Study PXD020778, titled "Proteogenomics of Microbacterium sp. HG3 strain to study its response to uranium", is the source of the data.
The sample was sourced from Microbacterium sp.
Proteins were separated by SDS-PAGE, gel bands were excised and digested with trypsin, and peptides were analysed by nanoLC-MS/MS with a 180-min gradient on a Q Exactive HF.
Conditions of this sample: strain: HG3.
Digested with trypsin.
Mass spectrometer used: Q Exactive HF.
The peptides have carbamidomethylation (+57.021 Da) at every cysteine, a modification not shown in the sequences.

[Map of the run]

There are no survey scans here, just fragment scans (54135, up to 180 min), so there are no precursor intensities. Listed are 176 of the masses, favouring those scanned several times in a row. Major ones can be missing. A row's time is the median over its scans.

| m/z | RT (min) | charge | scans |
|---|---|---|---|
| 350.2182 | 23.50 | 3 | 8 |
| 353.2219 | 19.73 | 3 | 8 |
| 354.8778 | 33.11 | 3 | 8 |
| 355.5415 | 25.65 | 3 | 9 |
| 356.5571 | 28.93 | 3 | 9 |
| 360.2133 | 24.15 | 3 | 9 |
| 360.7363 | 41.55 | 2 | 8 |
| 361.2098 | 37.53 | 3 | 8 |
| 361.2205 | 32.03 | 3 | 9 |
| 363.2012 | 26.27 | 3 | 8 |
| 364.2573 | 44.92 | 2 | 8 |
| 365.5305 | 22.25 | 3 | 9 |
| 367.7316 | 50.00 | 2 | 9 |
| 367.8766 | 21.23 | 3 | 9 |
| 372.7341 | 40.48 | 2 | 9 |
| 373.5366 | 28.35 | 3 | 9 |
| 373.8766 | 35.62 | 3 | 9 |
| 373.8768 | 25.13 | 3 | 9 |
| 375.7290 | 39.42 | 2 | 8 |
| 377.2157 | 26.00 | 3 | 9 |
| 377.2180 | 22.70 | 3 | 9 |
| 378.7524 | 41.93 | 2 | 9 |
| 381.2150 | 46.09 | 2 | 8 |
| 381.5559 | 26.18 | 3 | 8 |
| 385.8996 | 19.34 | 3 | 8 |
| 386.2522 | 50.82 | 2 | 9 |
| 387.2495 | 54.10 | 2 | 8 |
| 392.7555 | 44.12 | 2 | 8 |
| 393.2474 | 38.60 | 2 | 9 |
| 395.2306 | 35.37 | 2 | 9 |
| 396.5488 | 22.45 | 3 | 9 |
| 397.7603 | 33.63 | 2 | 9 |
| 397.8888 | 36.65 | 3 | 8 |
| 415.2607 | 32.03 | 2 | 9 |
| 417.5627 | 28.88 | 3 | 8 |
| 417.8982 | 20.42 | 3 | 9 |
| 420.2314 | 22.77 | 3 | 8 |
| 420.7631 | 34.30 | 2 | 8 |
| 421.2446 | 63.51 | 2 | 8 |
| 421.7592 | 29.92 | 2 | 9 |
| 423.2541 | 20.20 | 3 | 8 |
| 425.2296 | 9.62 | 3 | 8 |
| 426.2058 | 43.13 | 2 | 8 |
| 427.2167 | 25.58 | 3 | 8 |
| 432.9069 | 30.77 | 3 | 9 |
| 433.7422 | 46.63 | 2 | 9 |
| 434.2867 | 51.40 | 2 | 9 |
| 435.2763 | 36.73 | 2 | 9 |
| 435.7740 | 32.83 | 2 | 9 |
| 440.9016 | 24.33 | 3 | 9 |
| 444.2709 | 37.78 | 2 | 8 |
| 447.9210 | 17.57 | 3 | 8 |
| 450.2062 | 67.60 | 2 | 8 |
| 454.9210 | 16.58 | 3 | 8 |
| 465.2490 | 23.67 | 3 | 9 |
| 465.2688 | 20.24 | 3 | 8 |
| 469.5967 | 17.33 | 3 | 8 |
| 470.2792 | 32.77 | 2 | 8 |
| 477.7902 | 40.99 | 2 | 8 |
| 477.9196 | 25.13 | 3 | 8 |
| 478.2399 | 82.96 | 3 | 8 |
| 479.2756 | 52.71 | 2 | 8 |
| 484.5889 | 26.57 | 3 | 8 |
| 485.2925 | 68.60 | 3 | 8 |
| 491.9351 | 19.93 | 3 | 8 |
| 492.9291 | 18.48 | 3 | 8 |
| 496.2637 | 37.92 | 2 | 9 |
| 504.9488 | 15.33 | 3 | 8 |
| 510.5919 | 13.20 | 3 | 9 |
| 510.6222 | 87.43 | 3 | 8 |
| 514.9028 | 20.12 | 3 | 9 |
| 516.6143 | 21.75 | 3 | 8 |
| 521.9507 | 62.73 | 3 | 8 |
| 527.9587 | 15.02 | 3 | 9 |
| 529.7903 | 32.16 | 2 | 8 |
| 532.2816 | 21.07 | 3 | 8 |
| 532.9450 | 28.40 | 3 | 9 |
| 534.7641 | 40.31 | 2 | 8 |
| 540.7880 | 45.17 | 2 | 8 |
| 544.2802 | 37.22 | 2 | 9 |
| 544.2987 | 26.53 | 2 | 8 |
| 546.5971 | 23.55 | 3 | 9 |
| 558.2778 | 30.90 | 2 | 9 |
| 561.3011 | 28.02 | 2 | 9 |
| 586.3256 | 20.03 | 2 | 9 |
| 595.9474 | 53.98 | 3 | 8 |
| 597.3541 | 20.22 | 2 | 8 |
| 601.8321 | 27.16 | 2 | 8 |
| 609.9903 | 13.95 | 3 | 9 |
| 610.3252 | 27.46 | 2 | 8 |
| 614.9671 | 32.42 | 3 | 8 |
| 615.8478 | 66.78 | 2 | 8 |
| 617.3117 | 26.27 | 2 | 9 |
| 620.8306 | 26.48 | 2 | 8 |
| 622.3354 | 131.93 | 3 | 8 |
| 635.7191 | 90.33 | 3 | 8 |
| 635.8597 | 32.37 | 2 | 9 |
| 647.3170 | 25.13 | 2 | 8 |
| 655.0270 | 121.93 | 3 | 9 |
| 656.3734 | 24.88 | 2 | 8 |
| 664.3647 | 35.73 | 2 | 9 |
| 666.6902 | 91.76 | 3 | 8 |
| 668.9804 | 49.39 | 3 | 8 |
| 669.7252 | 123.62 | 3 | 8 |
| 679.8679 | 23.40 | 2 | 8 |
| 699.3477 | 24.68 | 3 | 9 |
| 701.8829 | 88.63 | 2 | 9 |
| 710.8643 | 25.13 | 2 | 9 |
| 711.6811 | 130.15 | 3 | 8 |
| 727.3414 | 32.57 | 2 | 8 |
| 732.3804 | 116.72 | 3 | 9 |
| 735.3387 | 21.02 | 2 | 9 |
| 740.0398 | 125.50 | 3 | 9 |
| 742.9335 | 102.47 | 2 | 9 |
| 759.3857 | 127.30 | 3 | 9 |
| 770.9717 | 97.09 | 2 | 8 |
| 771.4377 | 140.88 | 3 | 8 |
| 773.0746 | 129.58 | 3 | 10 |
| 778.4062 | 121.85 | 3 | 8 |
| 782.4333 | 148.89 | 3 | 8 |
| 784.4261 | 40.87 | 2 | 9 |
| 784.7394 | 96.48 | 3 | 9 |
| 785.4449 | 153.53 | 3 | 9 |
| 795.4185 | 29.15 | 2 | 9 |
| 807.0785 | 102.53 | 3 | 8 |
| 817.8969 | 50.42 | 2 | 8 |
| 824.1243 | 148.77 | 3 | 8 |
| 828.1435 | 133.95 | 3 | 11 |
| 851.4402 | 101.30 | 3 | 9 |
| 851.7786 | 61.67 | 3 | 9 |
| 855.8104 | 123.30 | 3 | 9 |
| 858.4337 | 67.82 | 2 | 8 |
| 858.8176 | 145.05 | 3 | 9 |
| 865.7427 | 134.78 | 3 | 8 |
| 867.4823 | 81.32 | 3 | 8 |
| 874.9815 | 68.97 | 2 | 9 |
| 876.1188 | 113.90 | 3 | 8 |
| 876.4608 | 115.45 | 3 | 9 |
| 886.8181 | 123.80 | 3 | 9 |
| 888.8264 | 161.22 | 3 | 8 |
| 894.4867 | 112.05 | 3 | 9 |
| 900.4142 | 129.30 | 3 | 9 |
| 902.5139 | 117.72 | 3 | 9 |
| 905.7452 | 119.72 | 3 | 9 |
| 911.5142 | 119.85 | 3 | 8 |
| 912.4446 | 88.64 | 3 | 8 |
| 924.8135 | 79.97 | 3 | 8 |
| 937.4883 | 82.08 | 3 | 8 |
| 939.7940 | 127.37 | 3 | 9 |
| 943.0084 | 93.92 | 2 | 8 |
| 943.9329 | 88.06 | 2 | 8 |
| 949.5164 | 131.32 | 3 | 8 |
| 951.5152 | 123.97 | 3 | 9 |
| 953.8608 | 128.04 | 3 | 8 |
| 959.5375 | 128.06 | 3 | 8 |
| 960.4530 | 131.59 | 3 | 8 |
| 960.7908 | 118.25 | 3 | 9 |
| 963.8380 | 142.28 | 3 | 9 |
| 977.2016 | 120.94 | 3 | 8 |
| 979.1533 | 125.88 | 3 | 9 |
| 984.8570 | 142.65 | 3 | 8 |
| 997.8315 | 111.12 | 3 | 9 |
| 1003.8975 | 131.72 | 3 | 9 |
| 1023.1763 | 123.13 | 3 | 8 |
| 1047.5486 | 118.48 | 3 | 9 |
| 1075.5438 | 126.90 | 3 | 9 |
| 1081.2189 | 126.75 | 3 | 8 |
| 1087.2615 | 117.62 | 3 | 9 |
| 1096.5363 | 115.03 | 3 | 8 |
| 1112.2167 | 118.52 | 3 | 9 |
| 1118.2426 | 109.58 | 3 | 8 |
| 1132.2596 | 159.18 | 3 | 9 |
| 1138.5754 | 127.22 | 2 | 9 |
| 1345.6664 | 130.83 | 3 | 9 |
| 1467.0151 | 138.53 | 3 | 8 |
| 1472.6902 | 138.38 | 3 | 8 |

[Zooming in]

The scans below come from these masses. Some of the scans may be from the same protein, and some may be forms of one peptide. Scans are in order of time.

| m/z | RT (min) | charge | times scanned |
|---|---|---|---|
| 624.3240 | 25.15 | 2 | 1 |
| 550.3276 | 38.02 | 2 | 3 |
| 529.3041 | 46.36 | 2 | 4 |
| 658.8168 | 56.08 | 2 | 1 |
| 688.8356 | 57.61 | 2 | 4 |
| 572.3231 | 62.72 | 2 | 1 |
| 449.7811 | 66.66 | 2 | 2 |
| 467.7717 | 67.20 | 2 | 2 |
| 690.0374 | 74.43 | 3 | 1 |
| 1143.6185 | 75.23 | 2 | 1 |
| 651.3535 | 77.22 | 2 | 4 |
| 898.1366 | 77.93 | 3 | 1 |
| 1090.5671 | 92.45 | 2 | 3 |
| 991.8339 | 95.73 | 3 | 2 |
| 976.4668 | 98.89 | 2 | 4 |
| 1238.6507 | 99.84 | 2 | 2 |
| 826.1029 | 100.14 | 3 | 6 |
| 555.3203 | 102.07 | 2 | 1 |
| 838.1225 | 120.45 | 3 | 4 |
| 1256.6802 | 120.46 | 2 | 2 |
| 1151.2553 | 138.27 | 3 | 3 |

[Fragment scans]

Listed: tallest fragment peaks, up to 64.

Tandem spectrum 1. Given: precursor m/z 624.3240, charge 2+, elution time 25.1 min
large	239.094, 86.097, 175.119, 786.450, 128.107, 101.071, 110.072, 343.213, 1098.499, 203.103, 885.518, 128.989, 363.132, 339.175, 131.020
Ions assigned: 175.119 y1 +R | 786.450 y6 | 885.518 y7 +V | 363.132 b3 +M(ox)SQ | 86.097 L/I immonium | 101.071 Q immonium
Peptide: M(ox)SQVIQQELR [90%]

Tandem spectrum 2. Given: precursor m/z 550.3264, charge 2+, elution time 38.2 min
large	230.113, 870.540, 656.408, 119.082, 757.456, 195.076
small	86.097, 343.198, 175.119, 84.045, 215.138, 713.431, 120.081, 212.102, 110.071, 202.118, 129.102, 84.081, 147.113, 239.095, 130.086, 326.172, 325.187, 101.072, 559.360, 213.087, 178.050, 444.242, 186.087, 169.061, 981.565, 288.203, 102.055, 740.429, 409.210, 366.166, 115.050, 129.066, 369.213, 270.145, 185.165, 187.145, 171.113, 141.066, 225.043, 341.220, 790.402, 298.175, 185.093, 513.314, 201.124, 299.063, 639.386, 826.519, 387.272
Ions assigned: 175.119 y1 +R | 288.203 y2 +I | 387.272 y3 +V | 559.360 y5 +TA | 656.408 y6 +P | 757.456 y7 +T | 870.540 y8 +I | 230.113 b2 +TQ | 343.198 b3 +I | 444.242 b4 +T | 639.386 y6-NH3 | 740.429 y7-NH3 | 981.565 y9-NH3 | 212.102 b2-H2O | 213.087 b2-NH3 | 325.187 b3-H2O | 326.172 b3-NH3 | 202.118 a2 | 171.113 int. AV | 187.145 int. IT-CO | 215.138 int. IT | 270.145 int. PTA | 369.213 int. PTAV | 84.045 Q-NH3 immonium | 86.097 L/I immonium | 101.072 Q immonium
Peptide: TQITPTAVIR [99%]

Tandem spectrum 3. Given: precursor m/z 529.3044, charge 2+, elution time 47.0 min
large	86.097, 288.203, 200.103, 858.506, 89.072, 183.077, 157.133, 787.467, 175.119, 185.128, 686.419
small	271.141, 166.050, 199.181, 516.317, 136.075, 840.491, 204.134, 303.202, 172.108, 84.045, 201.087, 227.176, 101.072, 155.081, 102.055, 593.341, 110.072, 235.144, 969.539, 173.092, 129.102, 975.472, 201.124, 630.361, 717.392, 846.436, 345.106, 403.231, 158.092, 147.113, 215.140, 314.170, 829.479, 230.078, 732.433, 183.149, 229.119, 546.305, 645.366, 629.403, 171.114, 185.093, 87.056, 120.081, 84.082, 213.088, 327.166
Ions assigned: 175.119 y1 +R | 288.203 y2 +L | 403.231 y3 +D | 516.317 y4 +I | 629.403 y5 +I | 686.419 y6 +G | 787.467 y7 +T | 858.506 y8 +A | 200.103 b2 +AQ | 271.141 b3 +A | 158.092 y1-NH3 | 840.491 y8-H2O | 969.539 y9-NH3 | 183.077 b2-NH3 | 172.108 a2 | 155.081 int. AT-H2O | 171.114 int. GI | 173.092 int. AT | 199.181 int. II-CO | 201.124 int. ID-CO | 227.176 int. II | 229.119 int. ID | 84.045 Q-NH3 immonium | 86.097 L/I immonium | 101.072 Q immonium
Peptide: AQATGIIDLR [99%]
Probable co-eluting peptide: ALLAELEESPEKTR/3 at m/z 529.28, with 185.128 b2 | 630.361 y5 | 717.392 y6 | 846.436 y7 | 975.472 y8

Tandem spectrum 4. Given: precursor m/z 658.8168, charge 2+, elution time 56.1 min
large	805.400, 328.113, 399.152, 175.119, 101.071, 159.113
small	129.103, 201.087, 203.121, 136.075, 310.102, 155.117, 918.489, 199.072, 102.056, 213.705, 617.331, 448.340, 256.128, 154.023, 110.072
Ions assigned: 175.119 y1 +R | 617.331 y5 | 805.400 y7 +GM | 918.489 y8 +I | 199.072 b2 +(pyro)-QS | 328.113 b3 +E | 399.152 b4 +A | 310.102 b3-H2O | 201.087 int. EA | 101.071 Q immonium | 102.056 E immonium
Peptide: (pyro)-QSEAIGMNSIQR [99%]

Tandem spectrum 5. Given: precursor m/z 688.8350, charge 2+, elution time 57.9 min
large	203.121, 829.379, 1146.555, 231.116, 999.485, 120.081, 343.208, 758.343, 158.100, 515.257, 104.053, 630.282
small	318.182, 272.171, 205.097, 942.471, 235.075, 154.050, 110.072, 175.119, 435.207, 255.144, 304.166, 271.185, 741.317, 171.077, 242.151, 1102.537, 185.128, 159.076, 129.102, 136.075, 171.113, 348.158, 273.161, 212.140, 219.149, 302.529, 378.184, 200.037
Ions assigned: 175.119 y1 +R | 272.171 y2 +P | 343.208 y3 +A | 515.257 y5 +GD | 630.282 y6 +D | 758.343 y7 +Q | 829.379 y8 +A | 942.471 y9 +L | 999.485 y10 +G | 1146.555 y11 +F | 231.116 b2 +MV | 378.184 b3 +F | 435.207 b4 +G | 255.144 y2-NH3 | 741.317 y7-NH3 | 203.121 a2 | 171.113 int. GL | 185.128 int. LA | 205.097 int. FG | 242.151 int. GLA | 304.166 int. VFG | 318.182 int. FGL | 104.053 M immonium | 120.081 F immonium
Peptide: MVFGLAQDGDAPR [99%]

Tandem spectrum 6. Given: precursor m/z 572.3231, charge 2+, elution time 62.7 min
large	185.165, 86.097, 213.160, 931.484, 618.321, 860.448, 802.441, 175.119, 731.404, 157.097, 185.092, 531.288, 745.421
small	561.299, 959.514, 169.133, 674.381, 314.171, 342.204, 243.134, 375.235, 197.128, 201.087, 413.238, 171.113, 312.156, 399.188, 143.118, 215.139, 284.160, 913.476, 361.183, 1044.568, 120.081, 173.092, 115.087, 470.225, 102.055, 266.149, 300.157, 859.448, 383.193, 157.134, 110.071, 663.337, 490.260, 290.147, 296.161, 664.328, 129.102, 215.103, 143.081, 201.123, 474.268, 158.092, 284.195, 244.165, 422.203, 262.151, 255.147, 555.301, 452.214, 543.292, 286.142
Ions assigned: 175.119 y1 +R | 290.147 y2 +D | 361.183 y3 +A | 474.268 y4 +L | 531.288 y5 +G | 266.149 y5++ | 618.321 y6 +S | 731.404 y7 +L | 802.441 y8 +A | 931.484 y9 +E | 1044.568 y10 +L | 213.160 b2 +VL | 342.204 b3 +E | 413.238 b4 +A | 158.092 y1-NH3 | 913.476 y9-H2O | 185.165 a2 | 143.118 int. GL-CO | 171.113 int. GL | 173.092 int. EA-CO | 201.087 int. EA | 201.123 int. LS | 215.139 int. LE-CO | 243.134 int. LE | 296.161 int. LEA-H2O | 300.157 int. LAD | 314.171 int. LEA | 86.097 L/I immonium | 102.055 E immonium
Peptide: VLEALSGLADR [99%]

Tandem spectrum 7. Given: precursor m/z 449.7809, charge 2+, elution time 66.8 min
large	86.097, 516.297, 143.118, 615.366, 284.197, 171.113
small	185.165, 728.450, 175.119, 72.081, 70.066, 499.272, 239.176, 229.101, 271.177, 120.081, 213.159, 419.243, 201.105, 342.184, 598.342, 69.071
Ions assigned: 175.119 y1 +R | 419.243 y3 +MI | 516.297 y4 +P | 615.366 y5 +V | 728.450 y6 +I | 171.113 b2 +GL | 284.197 b3 +I | 271.177 y2-NH3 | 499.272 y4-NH3 | 598.342 y5-NH3 | 143.118 a2 | 185.165 int. IV-CO | 201.105 int. PM-CO | 213.159 int. IV | 229.101 int. PM | 342.184 int. PMI | 70.066 P immonium | 72.081 V immonium | 86.097 L/I immonium
Peptide: GLIVPMIR [99%]

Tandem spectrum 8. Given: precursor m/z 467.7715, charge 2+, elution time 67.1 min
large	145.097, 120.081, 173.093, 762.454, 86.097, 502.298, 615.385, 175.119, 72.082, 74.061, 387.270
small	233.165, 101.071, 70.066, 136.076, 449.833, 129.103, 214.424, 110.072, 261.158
Ions assigned: 175.119 y1 +R | 387.270 y3 +VI | 502.298 y4 +D | 615.385 y5 +L | 762.454 y6 +F | 173.093 b2 +TA | 74.061 a1 | 145.097 a2 | 233.165 int. FL-CO | 261.158 int. FL | 72.082 V immonium | 86.097 L/I immonium | 120.081 F immonium
Peptide: TAFLDVIR [99%]

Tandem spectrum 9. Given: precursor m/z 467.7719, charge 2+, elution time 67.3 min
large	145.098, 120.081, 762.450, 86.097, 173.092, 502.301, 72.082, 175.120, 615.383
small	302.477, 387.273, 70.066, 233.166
The same precursor as scan 8 and at about the same time. Recurring here: scan 8's b2, y1, y3, y4, y5 and y6.
Ions assigned: 175.120 y1 +R | 387.273 y3 +VI | 502.301 y4 +D | 615.383 y5 +L | 762.450 y6 +F | 173.092 b2 +TA | 145.098 a2 | 72.082 V immonium | 86.097 L/I immonium | 120.081 F immonium
Peptide: TAFLDVIR [99%]

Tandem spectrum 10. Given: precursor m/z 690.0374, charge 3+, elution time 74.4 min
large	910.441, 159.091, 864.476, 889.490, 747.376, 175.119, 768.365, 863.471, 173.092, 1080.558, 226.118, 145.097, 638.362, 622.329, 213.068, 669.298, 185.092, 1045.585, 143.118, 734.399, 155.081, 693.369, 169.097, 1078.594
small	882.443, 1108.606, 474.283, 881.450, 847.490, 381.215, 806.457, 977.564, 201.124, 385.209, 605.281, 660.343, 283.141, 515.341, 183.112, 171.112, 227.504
Ions assigned: 175.119 y1 +R | 474.283 y3 +WL | 660.343 y5 +AD | 747.376 y6 +S | 910.441 y7 +Y | 1080.558 y9 +GI | 638.362 b6 | 889.490 b9 +PPG | 1045.585 b11 +VG | 226.118 b2-NH3 | 882.443 b17-NH3++ | 143.118 int. GI-CO | 155.081 int. PG | 169.097 int. PA | 171.112 int. GI | 283.141 int. PAN | 159.091 W immonium
Peptide: NKPANLPPGVGIYSADWLR [99%]
Probable co-eluting peptide: TTVTLGLASAAFAR/2 at m/z 689.89, with 622.329 y6 | 693.369 y7 | 806.457 y8 | 863.471 y9

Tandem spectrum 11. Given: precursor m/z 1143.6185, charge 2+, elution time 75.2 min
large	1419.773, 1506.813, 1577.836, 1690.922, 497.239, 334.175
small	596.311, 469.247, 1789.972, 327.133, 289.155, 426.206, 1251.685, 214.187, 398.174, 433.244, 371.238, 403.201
Ions assigned: 371.238 y3 +PVR | 1251.685 y12 | 1419.773 y14 +PA | 1506.813 y15 +S | 1577.836 y16 +A | 1690.922 y17 +I | 1789.972 y18 +V | 334.175 b3 +VAY | 497.239 b4 +Y | 596.311 b5 +V | 469.247 a4 | 327.133 int. YY
Peptide: VAYYVIASPAGAYFTGGVKPVR [90%]

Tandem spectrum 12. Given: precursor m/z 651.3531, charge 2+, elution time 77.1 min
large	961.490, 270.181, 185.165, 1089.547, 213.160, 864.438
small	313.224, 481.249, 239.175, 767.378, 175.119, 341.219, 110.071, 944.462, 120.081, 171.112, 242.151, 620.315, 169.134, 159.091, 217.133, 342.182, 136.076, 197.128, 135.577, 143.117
Ions assigned: 175.119 y1 +R | 620.315 y5 | 767.378 y6 +F | 864.438 y7 +P | 961.490 y8 +P | 481.249 y8++ | 1089.547 y10 +GA | 213.160 b2 +VL | 270.181 b3 +G | 341.219 b4 +A | 944.462 y8-NH3 | 185.165 a2 | 313.224 a4 | 143.117 int. LG-CO | 171.112 int. LG | 242.151 int. LGA | 342.182 int. PPF | 120.081 F immonium | 159.091 W immonium
Peptide: VLGAPPFSWATR [99%]

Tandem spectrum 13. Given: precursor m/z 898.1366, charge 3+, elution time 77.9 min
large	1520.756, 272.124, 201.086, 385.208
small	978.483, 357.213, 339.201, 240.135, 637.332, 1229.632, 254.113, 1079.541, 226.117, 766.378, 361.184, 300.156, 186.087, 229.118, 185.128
Ions assigned: 361.184 y3 +ADR | 637.332 y5 +YI | 766.378 y6 +E | 1520.756 y13 | 201.086 b2 +EA | 272.124 b3 +A | 385.208 b4 +L | 254.113 b3-H2O | 357.213 a4 | 185.128 int. AL | 186.087 int. AN | 229.118 int. VE | 300.156 int. IAD
Peptide: EAALVANFVEKPDLETAKEYIADR [90%]

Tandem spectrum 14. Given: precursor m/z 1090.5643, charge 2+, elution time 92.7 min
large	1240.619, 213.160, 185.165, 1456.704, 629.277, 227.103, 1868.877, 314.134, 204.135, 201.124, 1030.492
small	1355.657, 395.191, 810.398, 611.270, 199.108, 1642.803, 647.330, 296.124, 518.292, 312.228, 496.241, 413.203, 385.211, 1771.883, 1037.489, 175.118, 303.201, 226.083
Ions assigned: 204.135 y2 +GK | 303.201 y3 +V | 518.292 y5 +TN | 647.330 y6 +E | 810.398 y7 +Y | 1030.492 y9 +GY | 1240.619 y11 +PL | 1355.657 y12 +D | 1456.704 y13 +T | 1642.803 y15 +SV | 1868.877 y17 +PE | 213.160 b2 +IV | 312.228 b3 +V | 185.165 a2 | 199.108 int. PE-CO | 201.124 int. VT | 227.103 int. PE | 296.124 int. PES-H2O | 314.134 int. PES | 413.203 int. VPES | 629.277 int. PESVTD
Peptide: IVVPESVTDPLGYYETNVGK [99%]

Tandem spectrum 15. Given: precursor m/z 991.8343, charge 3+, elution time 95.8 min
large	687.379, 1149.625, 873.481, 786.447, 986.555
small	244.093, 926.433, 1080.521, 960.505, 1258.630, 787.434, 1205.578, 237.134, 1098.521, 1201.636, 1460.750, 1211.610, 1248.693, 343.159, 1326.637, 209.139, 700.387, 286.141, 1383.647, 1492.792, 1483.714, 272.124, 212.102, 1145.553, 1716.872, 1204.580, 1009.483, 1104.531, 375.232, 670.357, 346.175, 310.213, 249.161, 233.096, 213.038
Ions assigned: 375.232 y3 +SLR | 687.379 y6 +PSQ | 786.447 y7 +V | 873.481 y8 +S | 986.555 y9 +L | 1149.625 y10 +Y | 1248.693 y11 +V | 233.096 b2 +TM | 926.433 b9 | 1098.521 b11 +TA | 1211.610 b12 +L | 1326.637 b13 +D | 1383.647 b14 +G | 670.357 y6-NH3 | 1009.483 b10-H2O | 1080.521 b11-H2O | 244.093 int. DQ | 272.124 int. DGV | 286.141 int. LDG | 343.159 int. VDQ
Peptide: TMAATHELATALDGVDQVYLSVPSQSLR [90%]

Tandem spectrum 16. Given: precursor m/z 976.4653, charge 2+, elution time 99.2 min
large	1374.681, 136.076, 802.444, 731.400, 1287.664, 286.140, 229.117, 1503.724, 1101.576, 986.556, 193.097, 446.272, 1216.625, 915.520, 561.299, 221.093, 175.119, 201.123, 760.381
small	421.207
Ions assigned: 175.119 y1 +R | 446.272 y4 +ATV | 561.299 y5 +D | 731.400 y7 +AV | 802.444 y8 +A | 915.520 y9 +L | 986.556 y10 +A | 1101.576 y11 +D | 1216.625 y12 +D | 1287.664 y13 +A | 1374.681 y14 +S | 1503.724 y15 +E | 229.117 b2 +DL | 286.140 b3 +G | 201.123 a2 | 193.097 int. GY-CO | 221.093 int. GY | 136.076 Y immonium
Peptide: DLGYESADDALAAVDATVR [99%]

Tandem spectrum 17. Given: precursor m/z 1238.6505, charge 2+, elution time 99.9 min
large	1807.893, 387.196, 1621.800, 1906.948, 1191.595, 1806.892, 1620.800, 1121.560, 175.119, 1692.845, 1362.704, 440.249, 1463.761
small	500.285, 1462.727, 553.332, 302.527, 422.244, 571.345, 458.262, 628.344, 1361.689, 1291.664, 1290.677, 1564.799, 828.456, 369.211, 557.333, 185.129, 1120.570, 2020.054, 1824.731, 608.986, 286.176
Ions assigned: 175.119 y1 +R | 387.196 y3 +PD | 500.285 y4 +L | 628.344 y5 +Q | 828.456 y7 +TV | 1120.570 y9 +YE | 1191.595 y10 +A | 1290.677 y11 +V | 1361.689 y12 +A | 1462.727 y13 +T | 1620.800 y15 +GT | 1806.892 y17 +DA | 185.129 b2 +AL | 286.176 b3 +T | 458.262 b5 +TA | 571.345 b6 +L | 369.211 b4-H2O | 440.249 b5-H2O | 553.332 b6-H2O | 1621.800 y15 M+1
Peptide: ALTTALVDAGTTAVAYETVQLPDR [99%]

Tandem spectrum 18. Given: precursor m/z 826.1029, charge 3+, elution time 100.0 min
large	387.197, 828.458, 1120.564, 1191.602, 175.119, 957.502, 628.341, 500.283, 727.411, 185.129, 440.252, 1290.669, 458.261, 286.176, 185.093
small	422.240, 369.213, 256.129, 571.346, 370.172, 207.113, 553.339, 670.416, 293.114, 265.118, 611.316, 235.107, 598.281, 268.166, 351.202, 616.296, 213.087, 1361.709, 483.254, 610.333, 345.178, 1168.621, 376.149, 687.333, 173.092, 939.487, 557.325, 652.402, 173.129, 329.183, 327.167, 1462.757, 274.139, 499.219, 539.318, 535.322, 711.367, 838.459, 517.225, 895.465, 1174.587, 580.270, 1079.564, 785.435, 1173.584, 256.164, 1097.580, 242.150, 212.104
Same neutral mass as scan 17, at another charge and at about the same time. Recurring here: scan 17's y4, y5, y7, y9, y10, y11, y12 and y13.
Ions assigned: 175.119 y1 +R | 387.197 y3 +PD | 500.283 y4 +L | 628.341 y5 +Q | 727.411 y6 +V | 828.458 y7 +T | 957.502 y8 +E | 1120.564 y9 +Y | 1191.602 y10 +A | 1290.669 y11 +V | 1361.709 y12 +A | 1462.757 y13 +T | 185.129 b2 +AL | 286.176 b3 +T | 458.261 b5 +TA | 571.346 b6 +L | 670.416 b7 +V | 785.435 b8 +D | 370.172 y3-NH3 | 483.254 y4-NH3 | 610.333 y5-H2O | 611.316 y5-NH3 | 939.487 y8-H2O | 1173.584 y10-H2O | 268.166 b3-H2O | 369.213 b4-H2O | 440.252 b5-H2O | 553.339 b6-H2O | 652.402 b7-H2O | 1097.580 b12-H2O | 1168.621 b13-H2O | 173.092 int. TA | 185.093 int. PD-CO | 207.113 int. AY-CO | 213.087 int. PD | 235.107 int. AY | 242.150 int. QL | 256.129 int. TTA-H2O | 265.118 int. YE-CO | 274.139 int. TTA | 293.114 int. YE | 329.183 int. TVQ | 1174.587 y10-H2O M+1
Peptide: ALTTALVDAGTTAVAYETVQLPDR [99%]

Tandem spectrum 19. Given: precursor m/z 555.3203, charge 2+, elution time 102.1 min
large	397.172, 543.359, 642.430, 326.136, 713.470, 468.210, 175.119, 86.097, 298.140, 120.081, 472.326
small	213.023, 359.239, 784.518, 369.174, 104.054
Ions assigned: 175.119 y1 +R | 359.239 y3 +AL | 472.326 y4 +L | 543.359 y5 +A | 642.430 y6 +V | 713.470 y7 +A | 326.136 b3 +(pyro)-QDV | 397.172 b4 +A | 468.210 b5 +A | 298.140 a3 | 86.097 L/I immonium
Peptide: (pyro)-QDVAAVALALR [99%]

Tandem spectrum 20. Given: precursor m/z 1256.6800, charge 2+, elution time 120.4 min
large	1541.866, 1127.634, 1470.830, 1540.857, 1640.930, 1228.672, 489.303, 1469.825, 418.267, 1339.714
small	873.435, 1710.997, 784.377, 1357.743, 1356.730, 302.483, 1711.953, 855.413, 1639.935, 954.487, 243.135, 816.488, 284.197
Ions assigned: 418.267 y4 | 489.303 y5 +A | 816.488 y8 +DLV | 1127.634 y11 +PVD | 1228.672 y12 +T | 1356.730 y13 +Q | 1469.825 y14 +L | 1540.857 y15 +A | 1639.935 y16 +V | 1710.997 y17 +A | 284.197 b3 +GLL | 873.435 b10 | 1339.714 y13-NH3 | 784.377 b9-H2O | 855.413 b10-H2O | 954.487 b11-H2O | 243.135 int. LE | 1357.743 y13 M+1 | 1541.866 y15 M+1
Peptide: GLLESSGGTAVALQTPVDDLVASLAK [90%]

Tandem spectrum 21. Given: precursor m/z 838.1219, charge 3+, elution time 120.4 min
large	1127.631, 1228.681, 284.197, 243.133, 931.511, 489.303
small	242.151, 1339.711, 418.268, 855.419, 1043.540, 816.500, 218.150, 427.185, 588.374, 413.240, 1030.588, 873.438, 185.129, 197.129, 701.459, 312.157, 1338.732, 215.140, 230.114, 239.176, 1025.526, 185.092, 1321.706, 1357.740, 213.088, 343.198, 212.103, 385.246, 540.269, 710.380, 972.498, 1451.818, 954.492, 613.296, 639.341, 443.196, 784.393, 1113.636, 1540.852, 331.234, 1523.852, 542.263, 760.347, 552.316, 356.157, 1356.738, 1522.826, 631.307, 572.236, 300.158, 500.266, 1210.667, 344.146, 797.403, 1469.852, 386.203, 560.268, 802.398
The same neutral mass as scan 20, at another charge and at about the same time. Recurring here: that scan's b3, b10, y4, y5, y11, y12, y13 and y15.
Ions assigned: 218.150 y2 +AK | 331.234 y3 +L | 418.268 y4 +S | 489.303 y5 +A | 588.374 y6 +V | 701.459 y7 +L | 931.511 y9 +DD | 1030.588 y10 +V | 1127.631 y11 +P | 1228.681 y12 +T | 1356.738 y13 +Q | 1540.852 y15 +AL | 284.197 b3 +GLL | 413.240 b4 +E | 500.266 b5 +S | 802.398 b9 | 873.438 b10 +A | 972.498 b11 +V | 1043.540 b12 +A | 1210.667 y12-H2O | 1338.732 y13-H2O | 1339.711 y13-NH3 | 1451.818 y14-H2O | 1522.826 y15-H2O | 1523.852 y15-NH3 | 784.393 b9-H2O | 855.419 b10-H2O | 954.492 b11-H2O | 1025.526 b12-H2O | 385.246 a4 | 185.129 int. AL | 197.129 int. PV | 212.103 int. QT-H2O | 215.140 int. LE-CO | 230.114 int. QT | 242.151 int. LQ | 243.133 int. LE | 312.157 int. PVD | 343.198 int. LQT | 344.146 int. DDL | 427.185 int. PVDD | 540.269 int. PVDDL | 639.341 int. PVDDLV
Peptide: GLLESSGGTAVALQTPVDDLVASLAK [99%]

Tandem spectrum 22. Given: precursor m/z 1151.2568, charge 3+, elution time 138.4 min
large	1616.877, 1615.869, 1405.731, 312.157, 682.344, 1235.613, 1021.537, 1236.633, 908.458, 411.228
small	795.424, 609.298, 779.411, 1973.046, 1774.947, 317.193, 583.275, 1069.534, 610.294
Ions assigned: 317.193 y3 +AAR | 609.298 y5 +YE | 779.411 y7 +AV | 908.458 y8 +E | 1021.537 y9 +I | 1235.613 y11 +DV | 1405.731 y13 +GL | 1615.869 y15 +PL | 583.275 b6 | 682.344 b7 +V | 795.424 b8 +I | 312.157 int. PDV | 1616.877 y15 M+1
Peptide: AAEPDVVILCSPNNPTGTPLGLDVIEAVYEAAR [90%]

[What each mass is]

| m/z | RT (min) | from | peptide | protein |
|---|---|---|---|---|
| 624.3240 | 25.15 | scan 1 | M(ox)SQVIQQELR | gpsA |
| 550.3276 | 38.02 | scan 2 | TQITPTAVIR | - |
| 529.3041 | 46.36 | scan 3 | AQATGIIDLR | - |
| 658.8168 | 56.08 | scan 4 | (pyro)-QSEAIGMNSIQR | Bifunctional methylenetetrahydrofolate dehydrogenase/methenyltetrahydrofolate cyclohydrolase (A0ACD4B923) |
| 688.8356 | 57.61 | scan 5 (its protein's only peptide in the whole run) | MVFGLAQDGDAPR | cycA (rests on one peptide) |
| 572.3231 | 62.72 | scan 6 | VLEALSGLADR | - |
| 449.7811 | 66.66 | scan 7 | GLIVPMIR | Dihydrolipoamide acetyltransferase component of pyruvate dehydrogenase complex (A0AAJ5VEG3) |
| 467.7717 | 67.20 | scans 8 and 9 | TAFLDVIR | - |
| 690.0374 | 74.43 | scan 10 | NKPANLPPGVGIYSADWLR | - |
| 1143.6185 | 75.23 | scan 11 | VAYYVIASPAGAYFTGGVKPVR | - |
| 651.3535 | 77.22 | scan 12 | VLGAPPFSWATR | - |
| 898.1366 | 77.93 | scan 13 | EAALVANFVEKPDLETAKEYIADR | - |
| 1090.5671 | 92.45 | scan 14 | IVVPESVTDPLGYYETNVGK | - |
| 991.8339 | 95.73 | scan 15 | TMAATHELATALDGVDQVYLSVPSQSLR | gpsA |
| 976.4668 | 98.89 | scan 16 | DLGYESADDALAAVDATVR | - |
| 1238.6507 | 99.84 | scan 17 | ALTTALVDAGTTAVAYETVQLPDR | - |
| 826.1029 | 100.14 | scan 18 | ALTTALVDAGTTAVAYETVQLPDR | - |
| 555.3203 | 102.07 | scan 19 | (pyro)-QDVAAVALALR | Dehydrogenase (A0ACD4B4B5) |
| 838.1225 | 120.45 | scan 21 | GLLESSGGTAVALQTPVDDLVASLAK | - |
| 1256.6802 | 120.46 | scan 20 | GLLESSGGTAVALQTPVDDLVASLAK | - |
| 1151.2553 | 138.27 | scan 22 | AAEPDVVILCSPNNPTGTPLGLDVIEAVYEAAR | - |

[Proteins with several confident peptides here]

- Scans 1 and 15: 2 peptides of Glycerol-3-phosphate dehydrogenase [NAD(P)+] (gpsA, A0AAJ5SL08, Microbacterium maritypicum). These scans cover residues 67-94 and 126-135 of its 377 residues.